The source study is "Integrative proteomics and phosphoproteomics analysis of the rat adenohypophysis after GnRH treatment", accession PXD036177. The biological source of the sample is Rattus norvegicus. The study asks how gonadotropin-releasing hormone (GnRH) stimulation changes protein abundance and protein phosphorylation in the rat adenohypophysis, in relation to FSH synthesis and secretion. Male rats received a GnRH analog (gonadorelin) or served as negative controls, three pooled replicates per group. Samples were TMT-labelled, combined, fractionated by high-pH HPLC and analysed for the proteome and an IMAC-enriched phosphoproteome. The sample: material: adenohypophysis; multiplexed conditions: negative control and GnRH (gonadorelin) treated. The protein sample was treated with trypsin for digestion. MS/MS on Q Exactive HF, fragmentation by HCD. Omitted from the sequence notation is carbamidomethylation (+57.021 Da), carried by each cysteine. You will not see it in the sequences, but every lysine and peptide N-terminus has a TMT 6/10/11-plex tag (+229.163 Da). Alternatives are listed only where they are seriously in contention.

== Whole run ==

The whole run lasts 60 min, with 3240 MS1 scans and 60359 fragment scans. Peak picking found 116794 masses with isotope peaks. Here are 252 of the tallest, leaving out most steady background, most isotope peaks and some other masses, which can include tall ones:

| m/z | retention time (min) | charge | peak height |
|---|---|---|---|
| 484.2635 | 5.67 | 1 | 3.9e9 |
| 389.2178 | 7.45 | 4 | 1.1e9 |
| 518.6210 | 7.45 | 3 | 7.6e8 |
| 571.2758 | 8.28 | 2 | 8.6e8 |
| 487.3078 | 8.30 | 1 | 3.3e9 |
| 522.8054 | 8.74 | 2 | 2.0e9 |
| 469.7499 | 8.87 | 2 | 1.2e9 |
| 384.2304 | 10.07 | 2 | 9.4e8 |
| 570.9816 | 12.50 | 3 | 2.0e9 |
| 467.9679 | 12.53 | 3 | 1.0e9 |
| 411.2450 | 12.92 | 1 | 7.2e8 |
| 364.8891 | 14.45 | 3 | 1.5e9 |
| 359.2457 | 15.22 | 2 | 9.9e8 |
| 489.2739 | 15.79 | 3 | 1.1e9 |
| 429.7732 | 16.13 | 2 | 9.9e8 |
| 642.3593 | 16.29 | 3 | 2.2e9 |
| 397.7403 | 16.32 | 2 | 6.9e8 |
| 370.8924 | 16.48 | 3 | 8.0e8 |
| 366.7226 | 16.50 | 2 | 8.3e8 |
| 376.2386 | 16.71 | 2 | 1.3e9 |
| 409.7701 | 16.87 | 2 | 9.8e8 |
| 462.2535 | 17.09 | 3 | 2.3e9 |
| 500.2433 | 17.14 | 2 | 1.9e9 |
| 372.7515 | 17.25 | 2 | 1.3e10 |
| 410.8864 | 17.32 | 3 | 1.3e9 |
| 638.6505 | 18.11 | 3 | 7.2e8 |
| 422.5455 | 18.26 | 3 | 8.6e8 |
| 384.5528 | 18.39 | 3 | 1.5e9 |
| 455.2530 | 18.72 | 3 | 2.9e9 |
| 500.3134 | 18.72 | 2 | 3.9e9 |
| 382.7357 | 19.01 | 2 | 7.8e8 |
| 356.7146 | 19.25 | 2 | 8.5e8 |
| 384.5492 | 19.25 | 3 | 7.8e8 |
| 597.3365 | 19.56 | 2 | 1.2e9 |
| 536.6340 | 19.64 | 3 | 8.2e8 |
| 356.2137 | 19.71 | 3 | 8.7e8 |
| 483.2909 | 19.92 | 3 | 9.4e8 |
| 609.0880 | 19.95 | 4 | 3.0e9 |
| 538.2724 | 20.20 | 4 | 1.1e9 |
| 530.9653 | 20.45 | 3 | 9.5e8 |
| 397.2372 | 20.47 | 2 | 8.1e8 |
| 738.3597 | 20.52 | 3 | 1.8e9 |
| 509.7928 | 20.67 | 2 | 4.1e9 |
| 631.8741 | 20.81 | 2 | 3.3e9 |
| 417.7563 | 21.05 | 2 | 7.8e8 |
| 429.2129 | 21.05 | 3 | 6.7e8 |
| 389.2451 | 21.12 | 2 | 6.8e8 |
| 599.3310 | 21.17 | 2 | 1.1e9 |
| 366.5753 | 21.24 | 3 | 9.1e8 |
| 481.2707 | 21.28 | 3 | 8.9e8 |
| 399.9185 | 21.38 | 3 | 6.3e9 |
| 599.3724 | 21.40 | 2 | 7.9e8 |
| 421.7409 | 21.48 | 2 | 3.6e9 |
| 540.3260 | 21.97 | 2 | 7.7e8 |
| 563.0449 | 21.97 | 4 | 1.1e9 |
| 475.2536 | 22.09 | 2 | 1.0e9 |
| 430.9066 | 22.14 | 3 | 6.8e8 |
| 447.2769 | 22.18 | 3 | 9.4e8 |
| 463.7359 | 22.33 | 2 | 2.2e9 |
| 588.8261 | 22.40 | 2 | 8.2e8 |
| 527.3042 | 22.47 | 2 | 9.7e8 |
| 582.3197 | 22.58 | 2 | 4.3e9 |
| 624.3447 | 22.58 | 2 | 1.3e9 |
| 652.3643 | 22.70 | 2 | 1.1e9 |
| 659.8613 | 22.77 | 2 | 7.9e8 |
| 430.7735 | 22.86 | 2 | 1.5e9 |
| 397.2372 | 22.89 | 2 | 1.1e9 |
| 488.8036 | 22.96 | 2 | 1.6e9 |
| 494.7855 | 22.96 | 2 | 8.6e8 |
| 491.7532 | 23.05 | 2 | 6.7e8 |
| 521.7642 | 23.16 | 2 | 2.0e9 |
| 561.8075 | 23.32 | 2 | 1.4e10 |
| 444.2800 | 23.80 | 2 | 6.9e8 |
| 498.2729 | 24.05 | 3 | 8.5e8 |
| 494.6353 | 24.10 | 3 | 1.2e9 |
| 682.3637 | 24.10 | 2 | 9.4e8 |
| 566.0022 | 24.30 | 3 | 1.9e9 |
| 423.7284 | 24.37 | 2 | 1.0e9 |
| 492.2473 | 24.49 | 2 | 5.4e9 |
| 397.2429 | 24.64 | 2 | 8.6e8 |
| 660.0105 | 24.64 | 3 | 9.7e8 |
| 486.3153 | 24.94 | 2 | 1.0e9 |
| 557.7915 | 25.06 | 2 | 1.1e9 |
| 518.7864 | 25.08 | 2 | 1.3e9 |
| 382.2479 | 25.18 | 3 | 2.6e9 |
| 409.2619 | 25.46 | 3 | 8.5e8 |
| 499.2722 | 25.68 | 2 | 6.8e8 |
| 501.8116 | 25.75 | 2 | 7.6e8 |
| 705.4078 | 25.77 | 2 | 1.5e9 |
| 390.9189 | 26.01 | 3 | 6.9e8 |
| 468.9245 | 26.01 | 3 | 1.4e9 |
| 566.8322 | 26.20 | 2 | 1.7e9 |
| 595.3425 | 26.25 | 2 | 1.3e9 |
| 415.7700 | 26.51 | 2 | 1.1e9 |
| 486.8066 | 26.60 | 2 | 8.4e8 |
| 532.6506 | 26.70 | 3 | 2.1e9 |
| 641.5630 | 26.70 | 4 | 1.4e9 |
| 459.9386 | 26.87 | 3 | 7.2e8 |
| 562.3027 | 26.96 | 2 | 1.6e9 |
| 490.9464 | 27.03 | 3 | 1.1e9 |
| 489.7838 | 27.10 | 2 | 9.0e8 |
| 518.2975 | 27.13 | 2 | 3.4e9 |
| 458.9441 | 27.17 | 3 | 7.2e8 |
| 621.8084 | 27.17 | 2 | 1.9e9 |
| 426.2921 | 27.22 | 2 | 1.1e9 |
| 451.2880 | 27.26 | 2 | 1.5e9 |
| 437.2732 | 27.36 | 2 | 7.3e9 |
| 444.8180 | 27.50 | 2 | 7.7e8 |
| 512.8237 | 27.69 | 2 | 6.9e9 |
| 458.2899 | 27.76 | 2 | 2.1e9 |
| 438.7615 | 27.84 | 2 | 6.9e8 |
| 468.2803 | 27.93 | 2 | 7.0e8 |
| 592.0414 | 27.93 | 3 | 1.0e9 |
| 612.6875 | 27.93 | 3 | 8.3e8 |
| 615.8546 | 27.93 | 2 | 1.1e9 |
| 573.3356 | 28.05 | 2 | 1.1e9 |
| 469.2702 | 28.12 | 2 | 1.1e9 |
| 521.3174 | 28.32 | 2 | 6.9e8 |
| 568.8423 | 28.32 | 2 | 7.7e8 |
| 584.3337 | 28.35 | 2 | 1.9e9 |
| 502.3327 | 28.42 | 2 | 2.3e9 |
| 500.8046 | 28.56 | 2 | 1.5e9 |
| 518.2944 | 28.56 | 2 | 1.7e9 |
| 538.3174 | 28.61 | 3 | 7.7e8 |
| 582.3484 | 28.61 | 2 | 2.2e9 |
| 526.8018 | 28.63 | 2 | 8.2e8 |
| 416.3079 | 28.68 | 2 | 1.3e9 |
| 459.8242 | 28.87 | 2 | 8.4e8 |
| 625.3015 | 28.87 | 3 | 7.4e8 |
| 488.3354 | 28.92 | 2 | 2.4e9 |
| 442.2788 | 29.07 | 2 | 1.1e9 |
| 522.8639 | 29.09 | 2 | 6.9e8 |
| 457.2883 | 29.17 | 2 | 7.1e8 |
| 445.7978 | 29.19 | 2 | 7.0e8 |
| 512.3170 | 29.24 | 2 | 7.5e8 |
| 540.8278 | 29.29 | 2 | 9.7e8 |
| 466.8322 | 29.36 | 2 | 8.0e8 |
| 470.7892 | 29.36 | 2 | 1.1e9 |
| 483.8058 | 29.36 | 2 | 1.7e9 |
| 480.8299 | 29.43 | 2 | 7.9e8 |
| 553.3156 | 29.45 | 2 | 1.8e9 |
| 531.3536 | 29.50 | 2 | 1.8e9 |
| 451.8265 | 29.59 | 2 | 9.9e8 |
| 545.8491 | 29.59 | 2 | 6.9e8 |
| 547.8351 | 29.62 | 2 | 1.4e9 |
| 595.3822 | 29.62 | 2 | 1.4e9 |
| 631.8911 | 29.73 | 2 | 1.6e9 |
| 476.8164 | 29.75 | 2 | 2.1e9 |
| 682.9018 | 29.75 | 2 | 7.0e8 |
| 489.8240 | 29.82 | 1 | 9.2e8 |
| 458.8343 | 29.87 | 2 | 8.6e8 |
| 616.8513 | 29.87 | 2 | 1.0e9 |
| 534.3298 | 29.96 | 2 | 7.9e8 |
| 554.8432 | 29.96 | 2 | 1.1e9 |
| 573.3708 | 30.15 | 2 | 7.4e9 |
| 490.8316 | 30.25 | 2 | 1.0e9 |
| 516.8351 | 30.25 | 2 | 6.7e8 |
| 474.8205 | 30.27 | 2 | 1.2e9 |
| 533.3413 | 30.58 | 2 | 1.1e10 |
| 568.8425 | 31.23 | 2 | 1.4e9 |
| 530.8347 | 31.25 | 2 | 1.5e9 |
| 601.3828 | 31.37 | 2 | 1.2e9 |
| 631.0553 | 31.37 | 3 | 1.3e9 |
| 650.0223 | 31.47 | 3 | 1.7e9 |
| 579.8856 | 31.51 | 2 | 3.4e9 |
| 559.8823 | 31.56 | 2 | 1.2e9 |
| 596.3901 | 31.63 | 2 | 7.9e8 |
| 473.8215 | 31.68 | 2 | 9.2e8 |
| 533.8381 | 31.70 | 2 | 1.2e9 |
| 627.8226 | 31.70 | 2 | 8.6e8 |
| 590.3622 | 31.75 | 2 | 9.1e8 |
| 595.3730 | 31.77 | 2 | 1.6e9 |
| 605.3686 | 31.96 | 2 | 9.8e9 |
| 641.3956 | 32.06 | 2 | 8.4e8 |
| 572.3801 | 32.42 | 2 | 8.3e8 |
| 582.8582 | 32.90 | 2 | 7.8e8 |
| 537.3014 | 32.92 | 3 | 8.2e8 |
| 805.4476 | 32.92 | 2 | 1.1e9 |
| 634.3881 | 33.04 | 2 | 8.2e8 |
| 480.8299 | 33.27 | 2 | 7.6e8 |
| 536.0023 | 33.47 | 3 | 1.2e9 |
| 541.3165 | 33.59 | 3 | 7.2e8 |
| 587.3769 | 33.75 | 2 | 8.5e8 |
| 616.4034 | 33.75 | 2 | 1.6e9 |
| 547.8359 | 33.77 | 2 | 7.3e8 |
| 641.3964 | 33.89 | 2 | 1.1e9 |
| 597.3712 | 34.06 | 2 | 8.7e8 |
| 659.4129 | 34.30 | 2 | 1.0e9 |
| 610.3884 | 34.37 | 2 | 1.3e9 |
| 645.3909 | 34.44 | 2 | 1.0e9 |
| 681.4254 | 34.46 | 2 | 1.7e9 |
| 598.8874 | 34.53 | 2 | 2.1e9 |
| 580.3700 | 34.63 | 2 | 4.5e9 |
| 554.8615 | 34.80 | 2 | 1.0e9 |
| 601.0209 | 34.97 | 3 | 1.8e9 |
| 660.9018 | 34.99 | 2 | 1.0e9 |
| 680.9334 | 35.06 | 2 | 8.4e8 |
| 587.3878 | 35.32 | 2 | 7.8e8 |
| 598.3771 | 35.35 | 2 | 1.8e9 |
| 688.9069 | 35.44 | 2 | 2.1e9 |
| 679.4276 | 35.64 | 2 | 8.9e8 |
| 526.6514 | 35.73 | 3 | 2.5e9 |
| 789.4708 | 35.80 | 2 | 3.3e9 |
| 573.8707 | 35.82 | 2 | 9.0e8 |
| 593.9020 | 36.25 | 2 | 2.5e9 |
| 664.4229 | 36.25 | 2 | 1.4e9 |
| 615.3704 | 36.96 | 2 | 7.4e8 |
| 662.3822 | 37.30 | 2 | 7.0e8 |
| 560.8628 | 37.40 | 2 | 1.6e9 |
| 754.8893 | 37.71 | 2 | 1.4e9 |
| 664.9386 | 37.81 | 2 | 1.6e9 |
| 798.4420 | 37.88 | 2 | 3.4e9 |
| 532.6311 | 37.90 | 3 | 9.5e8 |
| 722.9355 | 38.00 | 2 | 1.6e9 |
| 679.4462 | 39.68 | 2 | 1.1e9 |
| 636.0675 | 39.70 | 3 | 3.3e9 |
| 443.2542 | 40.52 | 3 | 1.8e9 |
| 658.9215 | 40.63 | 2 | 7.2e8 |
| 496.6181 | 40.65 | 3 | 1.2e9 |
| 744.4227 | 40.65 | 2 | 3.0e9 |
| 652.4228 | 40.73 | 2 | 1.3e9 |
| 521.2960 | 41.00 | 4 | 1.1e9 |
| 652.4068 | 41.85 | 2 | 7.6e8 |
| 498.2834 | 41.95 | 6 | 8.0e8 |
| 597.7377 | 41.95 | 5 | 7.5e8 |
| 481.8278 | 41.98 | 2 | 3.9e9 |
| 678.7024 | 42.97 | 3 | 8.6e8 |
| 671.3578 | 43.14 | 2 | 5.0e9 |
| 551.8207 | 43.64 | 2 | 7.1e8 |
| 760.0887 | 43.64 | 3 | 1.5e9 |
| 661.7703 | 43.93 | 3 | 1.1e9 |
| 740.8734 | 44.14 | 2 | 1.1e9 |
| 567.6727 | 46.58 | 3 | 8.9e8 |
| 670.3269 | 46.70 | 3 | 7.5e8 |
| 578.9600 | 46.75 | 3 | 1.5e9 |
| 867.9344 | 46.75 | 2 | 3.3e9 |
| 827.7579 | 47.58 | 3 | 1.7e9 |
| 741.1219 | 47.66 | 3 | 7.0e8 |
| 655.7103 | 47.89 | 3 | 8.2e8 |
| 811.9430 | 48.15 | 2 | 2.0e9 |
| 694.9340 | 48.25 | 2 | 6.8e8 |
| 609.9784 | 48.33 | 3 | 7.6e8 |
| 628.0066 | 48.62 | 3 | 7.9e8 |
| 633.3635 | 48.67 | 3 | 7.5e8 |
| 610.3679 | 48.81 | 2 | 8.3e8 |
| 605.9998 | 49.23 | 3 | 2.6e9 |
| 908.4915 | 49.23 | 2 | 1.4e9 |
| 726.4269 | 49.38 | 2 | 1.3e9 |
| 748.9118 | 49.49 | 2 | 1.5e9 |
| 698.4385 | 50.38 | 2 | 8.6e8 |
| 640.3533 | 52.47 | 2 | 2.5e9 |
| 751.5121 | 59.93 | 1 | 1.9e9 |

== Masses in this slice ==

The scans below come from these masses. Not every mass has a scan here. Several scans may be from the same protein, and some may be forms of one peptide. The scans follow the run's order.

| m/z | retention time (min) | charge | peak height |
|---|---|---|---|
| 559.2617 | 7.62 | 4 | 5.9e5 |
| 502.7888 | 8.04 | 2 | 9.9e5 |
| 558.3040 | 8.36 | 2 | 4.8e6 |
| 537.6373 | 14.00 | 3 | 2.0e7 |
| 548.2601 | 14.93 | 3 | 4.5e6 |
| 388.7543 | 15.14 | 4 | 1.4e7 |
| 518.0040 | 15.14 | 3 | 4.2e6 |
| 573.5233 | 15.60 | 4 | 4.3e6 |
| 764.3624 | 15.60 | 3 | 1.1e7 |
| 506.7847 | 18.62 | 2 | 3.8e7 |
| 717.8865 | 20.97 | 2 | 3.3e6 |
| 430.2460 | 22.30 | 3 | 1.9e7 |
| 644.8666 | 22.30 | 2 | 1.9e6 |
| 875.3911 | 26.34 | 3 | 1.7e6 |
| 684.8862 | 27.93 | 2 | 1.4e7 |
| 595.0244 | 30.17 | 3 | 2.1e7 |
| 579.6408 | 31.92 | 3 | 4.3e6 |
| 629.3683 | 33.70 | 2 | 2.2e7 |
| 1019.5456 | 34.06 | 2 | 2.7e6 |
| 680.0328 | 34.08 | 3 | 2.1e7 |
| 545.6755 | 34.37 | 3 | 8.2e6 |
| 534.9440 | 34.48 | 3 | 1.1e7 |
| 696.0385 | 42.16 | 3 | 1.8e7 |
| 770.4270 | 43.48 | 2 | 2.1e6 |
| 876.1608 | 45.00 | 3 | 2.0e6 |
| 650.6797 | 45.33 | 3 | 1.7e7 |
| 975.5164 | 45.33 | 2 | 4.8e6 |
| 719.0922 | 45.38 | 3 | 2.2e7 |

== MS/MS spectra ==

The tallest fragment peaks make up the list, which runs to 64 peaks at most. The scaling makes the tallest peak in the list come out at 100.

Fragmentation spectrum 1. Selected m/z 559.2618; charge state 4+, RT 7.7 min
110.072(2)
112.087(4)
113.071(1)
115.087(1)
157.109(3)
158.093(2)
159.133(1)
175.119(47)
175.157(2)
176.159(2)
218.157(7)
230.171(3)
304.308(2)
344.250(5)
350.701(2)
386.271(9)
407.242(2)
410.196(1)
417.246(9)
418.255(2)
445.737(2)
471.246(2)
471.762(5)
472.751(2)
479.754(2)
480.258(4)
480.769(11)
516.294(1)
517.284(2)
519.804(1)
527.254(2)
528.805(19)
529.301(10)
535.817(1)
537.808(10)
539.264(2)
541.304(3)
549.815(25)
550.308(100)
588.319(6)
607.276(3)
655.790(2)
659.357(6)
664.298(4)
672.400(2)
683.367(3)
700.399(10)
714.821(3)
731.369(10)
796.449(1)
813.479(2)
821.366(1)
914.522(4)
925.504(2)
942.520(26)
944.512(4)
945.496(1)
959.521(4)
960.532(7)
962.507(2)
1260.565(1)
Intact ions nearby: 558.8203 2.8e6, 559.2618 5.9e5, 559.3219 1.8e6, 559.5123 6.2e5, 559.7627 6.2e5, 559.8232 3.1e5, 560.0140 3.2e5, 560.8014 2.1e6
Proposed peptide: EASAAM(ox)TNSSDRPCQAHR
Confidence: 90%
Other contenders: -
From: Spermatogenesis associated, serine-rich 2 (Spats2, A0A8I6ANK6)
Peak annotations:
ion	m/z
Imm-H	110.072
Imm-R-NH3	112.087
y1-H2O	157.109
y1-NH3	158.093
y1	175.119
tag ion	230.171
b3	517.284
b4	588.319
y10 2+	607.276
y11-NH3 2+	655.790
b5	659.357
y11 2+	664.298
y12 2+	714.821

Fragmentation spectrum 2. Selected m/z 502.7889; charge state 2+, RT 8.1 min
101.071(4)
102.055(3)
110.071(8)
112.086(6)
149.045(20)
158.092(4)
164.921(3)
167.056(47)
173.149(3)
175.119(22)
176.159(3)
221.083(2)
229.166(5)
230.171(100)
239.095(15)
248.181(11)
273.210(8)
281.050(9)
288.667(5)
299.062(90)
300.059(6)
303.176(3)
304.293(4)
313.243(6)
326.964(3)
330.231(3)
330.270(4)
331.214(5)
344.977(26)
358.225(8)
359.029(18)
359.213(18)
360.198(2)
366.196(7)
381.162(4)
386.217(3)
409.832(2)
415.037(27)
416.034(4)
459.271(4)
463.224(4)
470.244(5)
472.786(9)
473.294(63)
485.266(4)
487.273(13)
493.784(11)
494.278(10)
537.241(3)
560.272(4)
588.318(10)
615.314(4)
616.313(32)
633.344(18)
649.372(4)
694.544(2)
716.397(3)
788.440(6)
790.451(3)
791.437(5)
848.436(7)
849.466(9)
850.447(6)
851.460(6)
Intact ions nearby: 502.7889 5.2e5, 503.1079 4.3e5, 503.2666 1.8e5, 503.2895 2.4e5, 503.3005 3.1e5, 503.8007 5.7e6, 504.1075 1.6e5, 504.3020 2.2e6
Proposed peptide: no reliable match

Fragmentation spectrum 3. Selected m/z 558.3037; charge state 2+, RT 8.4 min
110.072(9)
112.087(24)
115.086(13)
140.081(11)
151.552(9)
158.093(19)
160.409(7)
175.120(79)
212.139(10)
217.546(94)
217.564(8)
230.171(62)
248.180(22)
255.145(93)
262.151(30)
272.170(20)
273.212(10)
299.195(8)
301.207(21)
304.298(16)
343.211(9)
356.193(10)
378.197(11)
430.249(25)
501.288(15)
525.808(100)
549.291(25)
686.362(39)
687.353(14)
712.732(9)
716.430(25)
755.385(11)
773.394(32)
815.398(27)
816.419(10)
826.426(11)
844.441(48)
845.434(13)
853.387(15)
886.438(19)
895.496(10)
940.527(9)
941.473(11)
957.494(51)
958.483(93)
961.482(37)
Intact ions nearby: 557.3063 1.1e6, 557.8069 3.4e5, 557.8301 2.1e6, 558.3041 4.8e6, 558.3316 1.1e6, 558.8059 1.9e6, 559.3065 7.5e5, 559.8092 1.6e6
Proposed peptide: AEAGQSAPR
Confidence: 99%
Other contenders: -
From: HSPB1-associated protein 1 (Hspbap1, Q5BKC6)
Peak annotations:
ion	m/z
Imm-R-NH3	112.087
y1-NH3	158.093
y1	175.120
tag ion	230.171
y2-NH3	255.145
y2	272.170
a1	273.212
b1	301.207
y3	343.211
b2	430.249
b3	501.288
prec-H2O 2+	549.291
b5	686.362
b6-H2O	755.385
b6	773.394
y8	815.398
b7-H2O	826.426
b7	844.441
b8	941.473

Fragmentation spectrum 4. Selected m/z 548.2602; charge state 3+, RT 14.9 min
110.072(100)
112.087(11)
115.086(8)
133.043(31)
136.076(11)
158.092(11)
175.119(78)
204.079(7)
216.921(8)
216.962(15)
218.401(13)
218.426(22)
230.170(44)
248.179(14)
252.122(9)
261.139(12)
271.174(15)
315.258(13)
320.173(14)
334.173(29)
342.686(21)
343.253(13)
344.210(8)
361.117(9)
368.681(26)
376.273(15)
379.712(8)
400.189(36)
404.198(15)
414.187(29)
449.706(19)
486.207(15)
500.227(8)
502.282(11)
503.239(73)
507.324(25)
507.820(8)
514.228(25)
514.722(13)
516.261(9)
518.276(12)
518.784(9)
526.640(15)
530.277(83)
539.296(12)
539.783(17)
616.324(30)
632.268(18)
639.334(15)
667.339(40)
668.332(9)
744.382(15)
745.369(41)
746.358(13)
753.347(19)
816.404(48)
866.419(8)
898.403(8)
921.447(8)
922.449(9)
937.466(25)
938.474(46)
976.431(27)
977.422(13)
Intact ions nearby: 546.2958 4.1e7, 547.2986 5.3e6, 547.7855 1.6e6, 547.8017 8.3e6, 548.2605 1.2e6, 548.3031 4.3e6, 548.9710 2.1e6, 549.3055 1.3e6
Proposed peptide: NGEHCAELPCAR
Confidence: 99%
Other contenders: -
From: HSPB1-associated protein 1 (Hspbap1, Q5BKC6)
Peak annotations:
ion	m/z
Imm-H	110.072
Imm-R-NH3	112.087
Imm-C(cam)	133.043
y1-NH3	158.092
y1	175.119
tag ion	230.170
y4 2+	252.122
b4 2+	334.173
b1	344.210
CAE internal	361.117
y7-NH3 2+	400.189
b5 2+	414.187
b6 2+	449.706
y4-NH3	486.207
a3	502.282
y4	503.239
b7 2+	514.228
b3	530.277
y5	616.324
b4	667.339
y6	745.369
y7	816.404
b6	898.403
y8	976.431

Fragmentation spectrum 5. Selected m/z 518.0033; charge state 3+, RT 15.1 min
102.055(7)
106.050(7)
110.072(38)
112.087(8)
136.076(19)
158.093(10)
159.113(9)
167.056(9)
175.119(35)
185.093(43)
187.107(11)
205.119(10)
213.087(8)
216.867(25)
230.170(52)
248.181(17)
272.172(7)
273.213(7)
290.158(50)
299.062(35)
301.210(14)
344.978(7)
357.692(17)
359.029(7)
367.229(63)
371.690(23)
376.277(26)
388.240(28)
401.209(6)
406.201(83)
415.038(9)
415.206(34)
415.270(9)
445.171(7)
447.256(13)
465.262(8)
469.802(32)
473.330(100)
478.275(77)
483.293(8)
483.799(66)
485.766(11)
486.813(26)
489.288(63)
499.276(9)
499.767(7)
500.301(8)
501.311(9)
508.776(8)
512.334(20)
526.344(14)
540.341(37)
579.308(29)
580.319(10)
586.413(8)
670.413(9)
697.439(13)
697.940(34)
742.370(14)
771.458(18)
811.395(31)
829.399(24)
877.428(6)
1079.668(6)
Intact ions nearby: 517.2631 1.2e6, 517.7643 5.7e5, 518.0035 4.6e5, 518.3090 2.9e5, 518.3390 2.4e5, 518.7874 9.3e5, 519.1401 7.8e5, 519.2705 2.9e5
Proposed peptide: KQNHLPK
Confidence: 99%
Other contenders: -
From: Shiftless antiviral inhibitor of ribosomal frameshifting (Shfl, A0A8I6AM91)
Peak annotations:
ion	m/z
Imm-H	110.072
tag ion	230.170
y1	376.277
b3 2+	415.270
y2	473.330
y6 2+	483.293
b4 2+	483.799
prec-NH3 3+	512.334
b5 2+	540.341
y3	586.413
b5	1079.668

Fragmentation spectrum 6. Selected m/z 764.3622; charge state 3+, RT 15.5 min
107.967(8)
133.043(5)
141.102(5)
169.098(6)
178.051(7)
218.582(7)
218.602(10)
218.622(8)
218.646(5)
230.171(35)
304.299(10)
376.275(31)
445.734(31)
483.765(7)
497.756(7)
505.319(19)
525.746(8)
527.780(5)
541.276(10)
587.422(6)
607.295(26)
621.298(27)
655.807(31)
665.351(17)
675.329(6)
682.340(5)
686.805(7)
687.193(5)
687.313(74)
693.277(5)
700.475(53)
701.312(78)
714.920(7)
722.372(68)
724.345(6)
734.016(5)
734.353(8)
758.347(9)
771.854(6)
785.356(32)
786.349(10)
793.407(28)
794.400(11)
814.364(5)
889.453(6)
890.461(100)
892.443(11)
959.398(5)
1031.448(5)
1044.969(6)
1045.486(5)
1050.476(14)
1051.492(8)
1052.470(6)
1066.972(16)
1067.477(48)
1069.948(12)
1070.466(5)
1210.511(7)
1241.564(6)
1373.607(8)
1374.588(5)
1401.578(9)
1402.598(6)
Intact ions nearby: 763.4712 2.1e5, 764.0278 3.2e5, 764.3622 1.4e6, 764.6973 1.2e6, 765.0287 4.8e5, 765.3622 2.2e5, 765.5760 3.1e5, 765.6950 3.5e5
Proposed peptide: KSCCSCCPAGCEK
Confidence: 99%
Other contenders: -
From: Metallothionein-3 (Mt3, P37361)
Peak annotations:
ion	m/z
Imm-C(cam)	133.043
PA-CO internal	141.102
PA internal	169.098
tag ion	230.171
y1	376.275
y6 2+	445.734
b4 2+	497.756
y2	505.319
y7 2+	525.746
b5 2+	541.276
b1	587.422
b6 2+	621.298
y3	665.351
b7 2+	701.312
y4	722.372
prec-H2O 3+	758.347
b9 2+	785.356
y5	793.407
y6	890.461
y7	1050.476
y8	1210.511
b6	1241.564

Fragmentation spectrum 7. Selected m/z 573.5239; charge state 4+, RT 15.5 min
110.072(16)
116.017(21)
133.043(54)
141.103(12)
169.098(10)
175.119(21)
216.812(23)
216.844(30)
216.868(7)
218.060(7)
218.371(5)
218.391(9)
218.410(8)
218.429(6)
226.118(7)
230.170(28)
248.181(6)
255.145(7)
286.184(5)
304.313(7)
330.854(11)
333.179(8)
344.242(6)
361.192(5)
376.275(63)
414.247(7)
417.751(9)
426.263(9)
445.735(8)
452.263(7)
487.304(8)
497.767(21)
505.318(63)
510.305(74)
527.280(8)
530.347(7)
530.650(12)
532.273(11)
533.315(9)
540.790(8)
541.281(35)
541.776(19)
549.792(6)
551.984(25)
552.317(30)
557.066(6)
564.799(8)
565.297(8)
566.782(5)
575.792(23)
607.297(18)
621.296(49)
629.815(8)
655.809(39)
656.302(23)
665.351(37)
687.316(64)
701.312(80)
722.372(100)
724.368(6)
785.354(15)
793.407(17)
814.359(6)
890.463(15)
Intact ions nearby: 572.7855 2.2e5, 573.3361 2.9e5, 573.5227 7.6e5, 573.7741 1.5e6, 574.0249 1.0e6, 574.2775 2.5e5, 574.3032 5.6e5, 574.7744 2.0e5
The same neutral mass as scan 6, in a different charge state and at about the same time. Recurring here: scan 6's b9 2+, y1, y2, y3, y4, y5, y6 and y6 2+.
Proposed peptide: KSCCSCCPAGCEK
Confidence: 99%
Other contenders: -
From: Metallothionein-3 (Mt3, P37361)
Peak annotations:
ion	m/z
Imm-C(cam)	133.043
PA-CO internal	141.103
PA internal	169.098
GC internal	218.060
PAG internal	226.118
tag ion	230.170
y3 2+	333.179
y1	376.275
b3 2+	417.751
y6 2+	445.735
y2-H2O	487.304
b4 2+	497.767
y2	505.318
b5-H2O 2+	532.273
b5 2+	541.281
b6 2+	621.296
y3	665.351
b7 2+	701.312
y4	722.372
b9 2+	785.354
y5	793.407
y6	890.463

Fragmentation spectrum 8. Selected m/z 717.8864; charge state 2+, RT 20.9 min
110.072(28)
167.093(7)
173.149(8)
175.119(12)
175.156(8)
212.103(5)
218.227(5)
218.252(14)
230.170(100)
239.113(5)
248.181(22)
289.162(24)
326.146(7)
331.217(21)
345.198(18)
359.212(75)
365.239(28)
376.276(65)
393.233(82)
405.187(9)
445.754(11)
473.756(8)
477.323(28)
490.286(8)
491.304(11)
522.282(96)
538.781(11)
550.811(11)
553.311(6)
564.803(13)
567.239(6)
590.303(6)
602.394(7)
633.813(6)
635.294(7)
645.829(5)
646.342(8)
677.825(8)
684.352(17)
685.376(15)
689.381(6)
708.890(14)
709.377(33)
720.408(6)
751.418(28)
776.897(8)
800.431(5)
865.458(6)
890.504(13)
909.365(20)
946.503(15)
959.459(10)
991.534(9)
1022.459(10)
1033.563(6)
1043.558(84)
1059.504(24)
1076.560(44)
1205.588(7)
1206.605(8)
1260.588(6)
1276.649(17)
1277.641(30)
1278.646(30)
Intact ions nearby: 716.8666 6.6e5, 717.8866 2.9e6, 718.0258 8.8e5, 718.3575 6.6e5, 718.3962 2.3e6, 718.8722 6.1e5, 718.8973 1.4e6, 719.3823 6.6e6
Proposed peptide: EPNNPYDK
Confidence: 95%
Other contenders: -
From: Helicase-like transcription factor (Hltf, A0A8I6AF43)
Peak annotations:
ion	m/z
tag ion	230.170
PNN internal	326.146
a1	331.217
b1	359.212
y1	376.276
y2	491.304
y7 2+	538.781
b4	684.352
prec-NH3 2+	709.377
y4	751.418
y5	865.458
b7	1059.504
y7	1076.560

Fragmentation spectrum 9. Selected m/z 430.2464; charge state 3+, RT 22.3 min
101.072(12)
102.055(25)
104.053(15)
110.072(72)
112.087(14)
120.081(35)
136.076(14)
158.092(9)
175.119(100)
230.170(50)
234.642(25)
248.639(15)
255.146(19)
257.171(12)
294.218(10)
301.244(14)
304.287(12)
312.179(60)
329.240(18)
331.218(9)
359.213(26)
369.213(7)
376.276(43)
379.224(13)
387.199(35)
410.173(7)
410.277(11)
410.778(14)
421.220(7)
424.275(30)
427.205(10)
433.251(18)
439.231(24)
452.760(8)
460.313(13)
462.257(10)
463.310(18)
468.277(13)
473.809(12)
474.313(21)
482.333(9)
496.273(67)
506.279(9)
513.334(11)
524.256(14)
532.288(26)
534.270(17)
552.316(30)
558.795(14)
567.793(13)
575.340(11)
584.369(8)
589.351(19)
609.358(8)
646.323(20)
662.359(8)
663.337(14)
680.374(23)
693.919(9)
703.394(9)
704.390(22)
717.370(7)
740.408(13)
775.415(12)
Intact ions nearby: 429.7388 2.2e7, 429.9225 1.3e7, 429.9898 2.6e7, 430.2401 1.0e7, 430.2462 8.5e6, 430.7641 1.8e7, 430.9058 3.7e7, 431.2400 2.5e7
Proposed peptide: EHLQLYTR
Confidence: 99%
Other contenders: -
From: ATP-binding cassette sub-family A member 2 (Abca2, Q9ESR9)
Peak annotations:
ion	m/z
Imm-Q	101.072
Imm-E	102.055
Imm-H	110.072
Imm-R-NH3	112.087
Imm-Y	136.076
y1-NH3	158.092
y1	175.119
tag ion	230.170
b2 2+	248.639
a1	331.218
b1	359.213
b4 2+	369.213
y3-H2O	421.220
y3	439.231
a2	468.277
b2	496.273
y4	552.316
b3	609.358
y5-H2O	662.359
y5	680.374

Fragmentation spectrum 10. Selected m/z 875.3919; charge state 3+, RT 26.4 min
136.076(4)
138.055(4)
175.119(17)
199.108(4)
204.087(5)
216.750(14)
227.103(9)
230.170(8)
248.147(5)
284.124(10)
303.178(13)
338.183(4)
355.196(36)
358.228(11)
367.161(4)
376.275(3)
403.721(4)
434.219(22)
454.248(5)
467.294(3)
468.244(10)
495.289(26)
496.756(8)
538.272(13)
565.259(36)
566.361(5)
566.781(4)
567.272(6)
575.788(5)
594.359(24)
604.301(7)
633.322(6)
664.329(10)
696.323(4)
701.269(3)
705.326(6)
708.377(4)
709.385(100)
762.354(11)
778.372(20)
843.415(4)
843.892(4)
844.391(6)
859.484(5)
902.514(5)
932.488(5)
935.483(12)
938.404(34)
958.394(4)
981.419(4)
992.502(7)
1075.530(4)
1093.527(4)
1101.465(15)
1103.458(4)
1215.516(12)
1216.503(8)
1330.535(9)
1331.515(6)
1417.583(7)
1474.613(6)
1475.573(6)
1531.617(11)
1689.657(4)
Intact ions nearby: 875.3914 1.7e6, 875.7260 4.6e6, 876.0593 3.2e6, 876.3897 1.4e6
Proposed peptide: QHVDPEGTGGSDNYCNVMMQR
Confidence: 99%
Other contenders: -
From: Ribonuclease 4 (Rnase4, O55004)
Peak annotations:
ion	m/z
Imm-Y	136.076
y1	175.119
PE-CO internal	199.108
PE internal	227.103
tag ion	230.170
b2 2+	248.147
PEG internal	284.124
y2	303.178
b4 2+	355.196
b1	358.228
b5 2+	403.721
y3	434.219
a2	467.294
b6 2+	468.244
b2	495.289
b7 2+	496.756
b8-H2O 2+	538.272
y4	565.259
a3	566.361
b9-H2O 2+	566.781
b9-NH3 2+	567.272
b9 2+	575.788
b3	594.359
b10 2+	604.301
y5	664.329
b12-H2O 2+	696.323
b12 2+	705.326
b4	709.385
b13 2+	762.354
y6	778.372
b14 2+	843.892
b14 2+ M+1	844.391
b6	935.483
y7	938.404
y17 2+	958.394
b7	992.502
b8-H2O	1075.530
y8	1101.465
y9	1215.516
y10	1330.535
y11	1417.583
y13	1531.617

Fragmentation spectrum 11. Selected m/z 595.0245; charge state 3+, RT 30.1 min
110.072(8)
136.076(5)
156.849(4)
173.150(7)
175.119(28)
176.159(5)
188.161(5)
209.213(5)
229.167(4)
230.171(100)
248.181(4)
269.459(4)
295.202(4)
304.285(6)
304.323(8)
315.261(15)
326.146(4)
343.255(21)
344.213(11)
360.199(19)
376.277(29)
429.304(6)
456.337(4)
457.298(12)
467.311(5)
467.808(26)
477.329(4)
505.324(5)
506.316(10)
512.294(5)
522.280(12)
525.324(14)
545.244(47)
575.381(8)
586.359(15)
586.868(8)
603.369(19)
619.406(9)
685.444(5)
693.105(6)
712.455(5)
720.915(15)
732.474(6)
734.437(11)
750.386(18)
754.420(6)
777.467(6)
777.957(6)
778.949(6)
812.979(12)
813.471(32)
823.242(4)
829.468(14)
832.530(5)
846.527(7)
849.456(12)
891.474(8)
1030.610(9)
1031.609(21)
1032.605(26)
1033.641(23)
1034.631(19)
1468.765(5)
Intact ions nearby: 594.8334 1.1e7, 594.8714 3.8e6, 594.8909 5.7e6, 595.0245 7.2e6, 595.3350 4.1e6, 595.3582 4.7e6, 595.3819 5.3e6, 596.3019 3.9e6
Proposed peptide: IYIDDSNKK
Confidence: 99%
Other contenders: -
From: Phosphatidylinositol 5-phosphate 4-kinase type-2 alpha (Pip4k2a, Q9R0I8)
Peak annotations:
ion	m/z
Imm-Y	136.076
tag ion	230.171
a1	315.261
b1	343.255
y1	376.277
y4 2+	467.808
b2	506.316
y5 2+	525.324
b3	619.406
y8 2+	720.915
b4	734.437
b5	849.456
y5-H2O	1031.609
y5-NH3	1032.605

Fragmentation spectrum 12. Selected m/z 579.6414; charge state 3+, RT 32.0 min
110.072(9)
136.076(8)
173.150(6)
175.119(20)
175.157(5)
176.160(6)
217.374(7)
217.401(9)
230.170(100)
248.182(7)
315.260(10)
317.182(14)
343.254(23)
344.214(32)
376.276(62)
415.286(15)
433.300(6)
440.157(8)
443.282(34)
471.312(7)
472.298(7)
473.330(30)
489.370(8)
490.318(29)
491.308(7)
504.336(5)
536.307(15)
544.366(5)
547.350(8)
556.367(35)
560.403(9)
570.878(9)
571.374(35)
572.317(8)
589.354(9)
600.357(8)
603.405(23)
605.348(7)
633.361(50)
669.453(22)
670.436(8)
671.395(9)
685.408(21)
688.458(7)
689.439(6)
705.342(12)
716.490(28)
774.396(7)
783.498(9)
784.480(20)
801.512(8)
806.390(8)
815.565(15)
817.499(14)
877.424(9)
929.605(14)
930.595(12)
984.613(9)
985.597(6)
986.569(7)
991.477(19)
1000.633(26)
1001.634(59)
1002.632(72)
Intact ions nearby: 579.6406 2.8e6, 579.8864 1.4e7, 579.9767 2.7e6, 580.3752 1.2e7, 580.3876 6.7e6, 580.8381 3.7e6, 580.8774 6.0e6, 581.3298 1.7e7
Proposed peptide: SICDTANIPCK
Confidence: 98%
Other contenders: -
From: Ribonuclease 4 (Rnase4, O55004)
Peak annotations:
ion	m/z
tag ion	230.170
y3 2+	317.182
y1	376.276
y2	536.307
b3-H2O	572.317
y3	633.361
b4	705.342
b5	806.390
b6	877.424
b7	991.477

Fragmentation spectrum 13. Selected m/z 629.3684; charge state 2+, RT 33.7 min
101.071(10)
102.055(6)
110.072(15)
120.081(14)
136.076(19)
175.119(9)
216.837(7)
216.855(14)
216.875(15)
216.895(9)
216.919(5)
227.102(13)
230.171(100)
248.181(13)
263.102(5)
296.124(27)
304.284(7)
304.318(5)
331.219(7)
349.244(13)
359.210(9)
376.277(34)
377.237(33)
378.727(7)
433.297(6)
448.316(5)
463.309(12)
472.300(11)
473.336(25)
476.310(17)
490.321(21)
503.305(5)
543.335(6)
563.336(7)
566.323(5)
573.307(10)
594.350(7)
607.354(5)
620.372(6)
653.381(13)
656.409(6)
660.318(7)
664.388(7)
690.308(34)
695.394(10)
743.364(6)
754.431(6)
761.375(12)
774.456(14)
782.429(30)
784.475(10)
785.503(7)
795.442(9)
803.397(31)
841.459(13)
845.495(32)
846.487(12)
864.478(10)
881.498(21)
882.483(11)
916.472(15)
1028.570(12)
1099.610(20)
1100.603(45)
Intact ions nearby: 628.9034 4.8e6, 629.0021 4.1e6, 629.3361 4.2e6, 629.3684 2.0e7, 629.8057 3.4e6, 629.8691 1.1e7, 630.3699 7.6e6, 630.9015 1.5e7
Proposed peptide: FVSTMSK
Confidence: 99%
Other contenders: -
From: PRKCA-binding protein (Pick1, Q9EP80)
Peak annotations:
ion	m/z
Imm-F	120.081
tag ion	230.171
a1	349.244
y1	376.277
b1	377.237
a2	448.316
y2	463.309
b2	476.310
b3	563.336
y3	594.350
b4	664.388
y4	695.394
y5	782.429
y6-NH3	864.478
y6	881.498

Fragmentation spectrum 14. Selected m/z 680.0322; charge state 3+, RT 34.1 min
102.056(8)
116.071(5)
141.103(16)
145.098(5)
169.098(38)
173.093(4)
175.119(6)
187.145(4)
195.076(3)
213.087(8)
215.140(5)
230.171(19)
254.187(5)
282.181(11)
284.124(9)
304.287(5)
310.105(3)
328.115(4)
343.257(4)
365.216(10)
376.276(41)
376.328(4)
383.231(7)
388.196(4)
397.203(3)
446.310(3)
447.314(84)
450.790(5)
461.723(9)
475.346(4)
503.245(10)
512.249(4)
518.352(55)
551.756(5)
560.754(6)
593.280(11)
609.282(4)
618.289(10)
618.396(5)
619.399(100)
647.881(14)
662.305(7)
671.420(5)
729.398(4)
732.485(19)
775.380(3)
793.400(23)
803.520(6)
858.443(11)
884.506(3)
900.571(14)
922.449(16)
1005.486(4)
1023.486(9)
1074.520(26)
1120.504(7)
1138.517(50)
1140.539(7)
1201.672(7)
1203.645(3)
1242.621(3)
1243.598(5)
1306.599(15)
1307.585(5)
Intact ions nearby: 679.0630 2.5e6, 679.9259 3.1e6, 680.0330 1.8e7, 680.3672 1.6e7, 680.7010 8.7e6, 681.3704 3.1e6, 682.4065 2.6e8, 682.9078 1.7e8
Proposed peptide: M(ox)SESLETDPAITAAK
Confidence: 99%
Other contenders: -
From: Ras-related protein Rab-3C (Rab3c, P62824)
Peak annotations:
ion	m/z
Imm-E	102.056
PA-CO internal	141.103
TA-CO internal	145.098
PA internal	169.098
TA internal	173.093
IT-CO internal	187.145
DP internal	213.087
IT internal	215.140
tag ion	230.171
PAI internal	282.181
DPA internal	284.124
y1	376.276
PAIT internal	383.231
y2	447.314
y7 2+	450.790
y3	518.352
b3	593.280
y4	619.399
b4-H2O	662.305
b5-CH4SO	729.398
y5	732.485
b5-H2O	775.380
b5	793.400
y6	803.520
b6-CH4SO	858.443
y7	900.571
b6	922.449
b7-H2O	1005.486
b7	1023.486
b8-CH4SO	1074.520
b8-H2O	1120.504
b8	1138.517
b10	1306.599

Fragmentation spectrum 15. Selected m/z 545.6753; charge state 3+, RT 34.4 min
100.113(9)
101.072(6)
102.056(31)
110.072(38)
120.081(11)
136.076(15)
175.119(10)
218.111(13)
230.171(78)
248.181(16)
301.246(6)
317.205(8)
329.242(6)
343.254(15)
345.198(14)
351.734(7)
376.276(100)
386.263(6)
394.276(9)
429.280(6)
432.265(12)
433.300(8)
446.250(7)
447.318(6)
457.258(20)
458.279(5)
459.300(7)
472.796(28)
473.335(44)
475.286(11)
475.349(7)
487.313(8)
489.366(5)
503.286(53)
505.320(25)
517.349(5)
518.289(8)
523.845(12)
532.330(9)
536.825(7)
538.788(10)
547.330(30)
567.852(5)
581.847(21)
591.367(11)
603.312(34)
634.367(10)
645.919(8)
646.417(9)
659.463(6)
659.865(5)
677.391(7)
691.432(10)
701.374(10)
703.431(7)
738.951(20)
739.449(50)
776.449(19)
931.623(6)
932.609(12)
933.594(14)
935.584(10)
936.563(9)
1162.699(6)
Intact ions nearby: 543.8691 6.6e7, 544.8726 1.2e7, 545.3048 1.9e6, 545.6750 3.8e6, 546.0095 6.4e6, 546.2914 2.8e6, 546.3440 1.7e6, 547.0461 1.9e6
Proposed peptide: DKLEFAPK
Confidence: 99%
Other contenders: -
From: Small integral membrane protein 12 (Smim12, D4ACP2)
Peak annotations:
ion	m/z
Imm-E	102.056
Imm-F	120.081
tag ion	230.171
a1	317.205
b1	345.198
b2 2+	351.734
y1	376.276
y6-H2O 2+	458.279
b4 2+	472.796
y2	473.335
b6 2+	581.847
y7 2+	645.919
y7 2+ M+1	646.417
y4	691.432
b6	1162.699

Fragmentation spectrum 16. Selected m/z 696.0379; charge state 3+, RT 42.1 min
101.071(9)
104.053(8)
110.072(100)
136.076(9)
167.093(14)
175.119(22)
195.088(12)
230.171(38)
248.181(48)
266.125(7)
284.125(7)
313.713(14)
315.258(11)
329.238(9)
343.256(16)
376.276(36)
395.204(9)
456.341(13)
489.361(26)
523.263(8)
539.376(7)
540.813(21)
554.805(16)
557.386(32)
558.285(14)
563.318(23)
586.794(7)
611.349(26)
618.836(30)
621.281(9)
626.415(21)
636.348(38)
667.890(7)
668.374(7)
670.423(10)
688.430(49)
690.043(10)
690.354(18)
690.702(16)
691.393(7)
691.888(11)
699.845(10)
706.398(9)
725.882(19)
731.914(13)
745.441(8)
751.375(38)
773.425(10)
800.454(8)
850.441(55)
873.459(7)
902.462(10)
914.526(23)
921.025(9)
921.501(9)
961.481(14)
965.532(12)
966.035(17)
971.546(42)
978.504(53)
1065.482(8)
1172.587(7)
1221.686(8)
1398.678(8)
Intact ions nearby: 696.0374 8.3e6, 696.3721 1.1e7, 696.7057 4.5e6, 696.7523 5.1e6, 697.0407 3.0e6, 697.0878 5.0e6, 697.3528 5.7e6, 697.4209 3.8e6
Proposed peptide: ILTMPEGHQVDLQGYR
Confidence: 99%
Other contenders: -
From: ATP-binding cassette sub-family A member 2 (Abca2, Q9ESR9)
Peak annotations:
ion	m/z
Imm-Q	101.071
Imm-M	104.053
Imm-H	110.072
Imm-Y	136.076
GH-CO internal	167.093
y1	175.119
GH internal	195.088
tag ion	230.171
HQ internal	266.125
PEG internal	284.125
a1	315.258
b1	343.256
y3	395.204
b2	456.341
y4	523.263
b3-H2O	539.376
b8 2+	554.805
b3	557.386
y9 2+	558.285
y10 2+	586.794
b9 2+	618.836
y5	636.348
b10 2+	668.374
b4-H2O	670.423
b4	688.430
prec-H2O 3+	690.043
y12 2+	699.845
b11 2+	725.882
y6	751.375
b12-H2O 2+	773.425
y7	850.441
b6	914.526
y8-NH3	961.481
b7	971.546
y8	978.504
y10	1172.587
y12	1398.678

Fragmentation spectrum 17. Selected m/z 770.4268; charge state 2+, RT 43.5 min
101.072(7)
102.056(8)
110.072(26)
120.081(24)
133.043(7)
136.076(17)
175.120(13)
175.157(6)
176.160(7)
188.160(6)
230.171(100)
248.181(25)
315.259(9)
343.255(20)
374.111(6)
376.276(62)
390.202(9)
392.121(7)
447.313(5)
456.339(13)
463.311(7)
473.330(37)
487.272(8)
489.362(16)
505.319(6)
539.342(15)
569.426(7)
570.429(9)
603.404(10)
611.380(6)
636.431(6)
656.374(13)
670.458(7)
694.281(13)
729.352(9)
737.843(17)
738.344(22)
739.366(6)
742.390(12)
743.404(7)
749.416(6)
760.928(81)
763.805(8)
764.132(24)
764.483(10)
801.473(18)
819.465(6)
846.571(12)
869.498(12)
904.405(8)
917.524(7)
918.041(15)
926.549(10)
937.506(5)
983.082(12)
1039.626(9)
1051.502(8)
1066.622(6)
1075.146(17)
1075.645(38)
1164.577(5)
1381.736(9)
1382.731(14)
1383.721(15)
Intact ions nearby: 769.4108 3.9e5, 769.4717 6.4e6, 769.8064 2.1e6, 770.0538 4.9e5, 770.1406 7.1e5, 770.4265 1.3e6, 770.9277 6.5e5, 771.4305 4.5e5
Proposed peptide: CCGSPLFLK
Confidence: 99%
Other contenders: -
From: ATP-binding cassette sub-family A member 2 (Abca2, Q9ESR9)
Peak annotations:
ion	m/z
Imm-F	120.081
Imm-C(cam)	133.043
tag ion	230.171
y1	376.276
b1	390.202
y2	489.362
y3	636.431
b4	694.281
y5	846.571
b7	1051.502
b8	1164.577

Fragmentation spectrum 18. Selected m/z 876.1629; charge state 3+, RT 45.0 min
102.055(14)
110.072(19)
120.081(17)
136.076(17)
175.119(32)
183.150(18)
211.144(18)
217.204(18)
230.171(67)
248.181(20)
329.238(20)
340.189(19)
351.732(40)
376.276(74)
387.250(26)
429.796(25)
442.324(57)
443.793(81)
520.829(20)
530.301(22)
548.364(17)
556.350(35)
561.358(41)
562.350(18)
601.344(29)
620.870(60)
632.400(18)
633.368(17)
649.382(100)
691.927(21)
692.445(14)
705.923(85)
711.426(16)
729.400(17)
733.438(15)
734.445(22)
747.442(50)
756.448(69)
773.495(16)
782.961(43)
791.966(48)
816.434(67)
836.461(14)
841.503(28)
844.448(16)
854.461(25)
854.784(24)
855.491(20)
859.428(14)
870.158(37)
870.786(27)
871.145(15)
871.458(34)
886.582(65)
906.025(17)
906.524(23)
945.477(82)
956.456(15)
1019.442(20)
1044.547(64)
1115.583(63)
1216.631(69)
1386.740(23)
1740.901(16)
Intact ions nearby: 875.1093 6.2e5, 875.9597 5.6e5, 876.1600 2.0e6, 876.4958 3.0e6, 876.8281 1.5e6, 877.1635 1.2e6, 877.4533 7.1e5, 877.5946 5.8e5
Proposed peptide: KDALPGAEGLTAVESQAGNLAR
Confidence: 99%
Other contenders: -
From: ATP-binding cassette sub-family A member 2 (Abca2, Q9ESR9)
Peak annotations:
ion	m/z
Imm-E	102.055
y1	175.119
LP-CO internal	183.150
LP internal	211.144
tag ion	230.171
b2 2+	351.732
b3 2+	387.250
b4 2+	443.793
b6 2+	520.829
y5	530.301
b7 2+	556.350
y6	601.344
b8 2+	620.870
b9 2+	649.382
b10 2+	705.923
y7	729.400
b11-H2O 2+	747.442
b11 2+	756.448
b3	773.495
b12-H2O 2+	782.961
b12 2+	791.966
y8	816.434
b13 2+	841.503
prec-H2O 3+	870.158
b4	886.582
b14 2+	906.025
b14 2+ M+1	906.524
y9	945.477
y10	1044.547
y11	1115.583
y12	1216.631
y14	1386.740
y18	1740.901

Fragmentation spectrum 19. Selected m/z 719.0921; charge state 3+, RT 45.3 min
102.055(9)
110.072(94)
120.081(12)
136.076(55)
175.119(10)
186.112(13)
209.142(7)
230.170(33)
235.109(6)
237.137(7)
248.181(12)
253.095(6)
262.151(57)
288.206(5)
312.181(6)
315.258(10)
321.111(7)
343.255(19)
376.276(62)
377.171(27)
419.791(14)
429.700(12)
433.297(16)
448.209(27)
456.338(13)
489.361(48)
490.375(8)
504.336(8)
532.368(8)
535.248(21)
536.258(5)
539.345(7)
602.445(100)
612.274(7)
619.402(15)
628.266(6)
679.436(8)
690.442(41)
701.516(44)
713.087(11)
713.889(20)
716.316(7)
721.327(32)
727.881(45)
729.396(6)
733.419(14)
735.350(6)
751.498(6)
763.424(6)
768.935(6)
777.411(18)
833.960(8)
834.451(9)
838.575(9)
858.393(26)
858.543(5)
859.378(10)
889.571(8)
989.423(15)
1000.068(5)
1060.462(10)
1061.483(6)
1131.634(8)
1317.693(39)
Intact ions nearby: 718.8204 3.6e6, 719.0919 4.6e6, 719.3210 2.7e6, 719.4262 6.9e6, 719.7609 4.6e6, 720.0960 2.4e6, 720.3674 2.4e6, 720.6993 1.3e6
Proposed peptide: ILYAPAGSEADHVILK
Confidence: 99%
Other contenders: -
From: ATP-binding cassette sub-family A member 2 (Abca2, Q9ESR9)
Peak annotations:
ion	m/z
Imm-E	102.055
Imm-H	110.072
Imm-Y	136.076
HV-CO internal	209.142
tag ion	230.170
YA internal	235.109
HV internal	237.137
DH internal	253.095
a1	315.258
b1	343.255
y1	376.276
y5 2+	419.791
b2	456.338
y2	489.361
y3	602.445
b3	619.402
b4	690.442
y4	701.516
prec-H2O 3+	713.087
b12 2+	727.881
y12 2+	733.419
y13 2+	768.935
b13 2+	777.411
b14 2+	833.960
y5	838.575
b6	858.543
b9	1131.634
b11	1317.693

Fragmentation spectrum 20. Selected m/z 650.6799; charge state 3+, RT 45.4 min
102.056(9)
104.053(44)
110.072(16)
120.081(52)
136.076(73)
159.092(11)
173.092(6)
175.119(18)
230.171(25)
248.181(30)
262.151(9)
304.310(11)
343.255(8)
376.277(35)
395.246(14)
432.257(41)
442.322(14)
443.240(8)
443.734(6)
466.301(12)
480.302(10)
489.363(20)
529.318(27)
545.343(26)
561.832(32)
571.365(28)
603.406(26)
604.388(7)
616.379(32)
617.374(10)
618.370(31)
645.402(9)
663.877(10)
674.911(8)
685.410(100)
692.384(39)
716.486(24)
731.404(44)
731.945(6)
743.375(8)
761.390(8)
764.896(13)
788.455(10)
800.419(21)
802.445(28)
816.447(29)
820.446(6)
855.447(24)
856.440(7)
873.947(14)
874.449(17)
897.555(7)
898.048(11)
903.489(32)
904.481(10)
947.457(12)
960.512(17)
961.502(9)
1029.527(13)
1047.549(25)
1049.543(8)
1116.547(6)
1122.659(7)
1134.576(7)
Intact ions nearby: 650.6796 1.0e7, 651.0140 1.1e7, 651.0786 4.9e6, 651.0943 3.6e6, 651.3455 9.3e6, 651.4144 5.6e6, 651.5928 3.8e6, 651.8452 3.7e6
Proposed peptide: LVENMSSGTADALGLSR
Confidence: 99%
Other contenders: -
From: PRKCA-binding protein (Pick1, Q9EP80)
Peak annotations:
ion	m/z
Imm-E	102.056
Imm-M	104.053
TA internal	173.092
y1	175.119
tag ion	230.171
y2	262.151
b1	343.255
y4	432.257
b2	442.322
y9-H2O 2+	443.240
y9-NH3 2+	443.734
y5	545.343
b3	571.365
y6	616.379
b4	685.410
y7	731.404
a5	788.455
y8	802.445
b5	816.447
b6	903.489
y10	960.512
b8-H2O	1029.527
b8	1047.549
y12	1134.576

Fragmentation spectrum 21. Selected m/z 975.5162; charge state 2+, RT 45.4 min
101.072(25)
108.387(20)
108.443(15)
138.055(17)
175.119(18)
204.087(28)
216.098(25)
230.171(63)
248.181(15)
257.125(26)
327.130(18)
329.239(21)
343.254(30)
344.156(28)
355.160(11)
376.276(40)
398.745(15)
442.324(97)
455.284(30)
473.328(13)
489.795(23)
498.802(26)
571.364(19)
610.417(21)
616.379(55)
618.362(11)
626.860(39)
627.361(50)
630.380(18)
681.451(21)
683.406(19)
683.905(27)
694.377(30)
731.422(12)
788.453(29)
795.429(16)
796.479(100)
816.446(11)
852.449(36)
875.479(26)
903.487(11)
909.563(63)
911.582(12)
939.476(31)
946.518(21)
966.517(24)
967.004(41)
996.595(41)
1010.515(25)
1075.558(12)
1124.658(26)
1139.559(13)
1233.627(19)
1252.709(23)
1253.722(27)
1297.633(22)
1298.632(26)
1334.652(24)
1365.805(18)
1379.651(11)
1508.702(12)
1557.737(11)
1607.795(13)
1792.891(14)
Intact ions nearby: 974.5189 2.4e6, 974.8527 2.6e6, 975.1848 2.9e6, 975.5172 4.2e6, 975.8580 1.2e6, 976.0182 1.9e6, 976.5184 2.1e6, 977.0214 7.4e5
The same neutral mass as scan 20, in a different charge state and at about the same time. Recurring here: that scan's b1, b2, b3, b5, b6, y1 and y6.
Proposed peptide: LVENMSSGTADALGLSR
Confidence: 90%
Other contenders: -
From: PRKCA-binding protein (Pick1, Q9EP80)
Peak annotations:
ion	m/z
y1	175.119
tag ion	230.171
b1	343.254
b2	442.324
b3	571.364
y6	616.379
a5	788.453
b5	816.446
b6	903.487
prec-H2O 2+	966.517
prec-NH3 2+	967.004
b11	1334.652
y14	1379.651
y15	1508.702
y16	1607.795

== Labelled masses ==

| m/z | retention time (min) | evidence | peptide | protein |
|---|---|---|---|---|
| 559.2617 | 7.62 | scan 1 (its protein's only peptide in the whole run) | EASAAM(ox)TNSSDRPCQAHR | Spats2 (rests on one peptide) |
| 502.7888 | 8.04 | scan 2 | no label | - |
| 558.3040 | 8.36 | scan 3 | AEAGQSAPR | Hspbap1 |
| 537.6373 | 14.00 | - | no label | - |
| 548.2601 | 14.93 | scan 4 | NGEHCAELPCAR | Hspbap1 |
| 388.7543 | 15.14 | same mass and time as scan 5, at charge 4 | KQNHLPK | Shfl |
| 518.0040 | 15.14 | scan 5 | KQNHLPK | Shfl |
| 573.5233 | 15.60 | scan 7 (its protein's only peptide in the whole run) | KSCCSCCPAGCEK | Mt3 (rests on one peptide) |
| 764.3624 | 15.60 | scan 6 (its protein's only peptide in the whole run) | KSCCSCCPAGCEK | Mt3 (rests on one peptide) |
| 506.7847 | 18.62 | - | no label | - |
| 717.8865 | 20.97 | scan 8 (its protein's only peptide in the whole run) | EPNNPYDK | Hltf (rests on one peptide) |
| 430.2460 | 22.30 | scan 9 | EHLQLYTR | Abca2 |
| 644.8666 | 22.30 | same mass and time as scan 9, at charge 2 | EHLQLYTR | Abca2 |
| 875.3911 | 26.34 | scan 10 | QHVDPEGTGGSDNYCNVMMQR | Rnase4 |
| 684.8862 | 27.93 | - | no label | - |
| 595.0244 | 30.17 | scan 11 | IYIDDSNKK | Pip4k2a |
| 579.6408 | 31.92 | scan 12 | SICDTANIPCK | Rnase4 |
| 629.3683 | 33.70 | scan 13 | FVSTMSK | Pick1 |
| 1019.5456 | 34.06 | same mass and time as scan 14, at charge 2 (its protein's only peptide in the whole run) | M(ox)SESLETDPAITAAK | Rab3c (rests on one peptide) |
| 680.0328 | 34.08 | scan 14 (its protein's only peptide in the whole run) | M(ox)SESLETDPAITAAK | Rab3c (rests on one peptide) |
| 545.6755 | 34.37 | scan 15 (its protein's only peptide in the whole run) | DKLEFAPK | Smim12 (rests on one peptide) |
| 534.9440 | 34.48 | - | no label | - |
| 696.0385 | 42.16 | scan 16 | ILTMPEGHQVDLQGYR | Abca2 |
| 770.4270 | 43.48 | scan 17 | CCGSPLFLK | Abca2 |
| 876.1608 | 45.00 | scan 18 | KDALPGAEGLTAVESQAGNLAR | Abca2 |
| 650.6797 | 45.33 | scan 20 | LVENMSSGTADALGLSR | Pick1 |
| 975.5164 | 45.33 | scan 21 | LVENMSSGTADALGLSR | Pick1 |
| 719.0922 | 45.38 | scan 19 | ILYAPAGSEADHVILK | Abca2 |

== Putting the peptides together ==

- Scans 3 and 4: 2 peptides of HSPB1-associated protein 1 (Hspbap1, Q5BKC6). These scans cover residues 412-423 and 433-441 of its 479 residues.
- Scans 9, 16, 17, 18 and 19: 5 peptides of ATP-binding cassette sub-family A member 2 (Abca2, Q9ESR9). These scans cover residues 249-264, 459-474, 1201-1209, 1340-1361 and 2147-2154 of its 2434 residues.
- Scans 10 and 12: 2 peptides of Ribonuclease 4 (Rnase4, O55004). These scans cover residues 39-59 and 83-93 of its 147 residues.
- Scans 13, 20 and 21: 2 peptides of PRKCA-binding protein (Pick1, Q9EP80). These scans cover residues 125-141 and 337-343 of its 416 residues.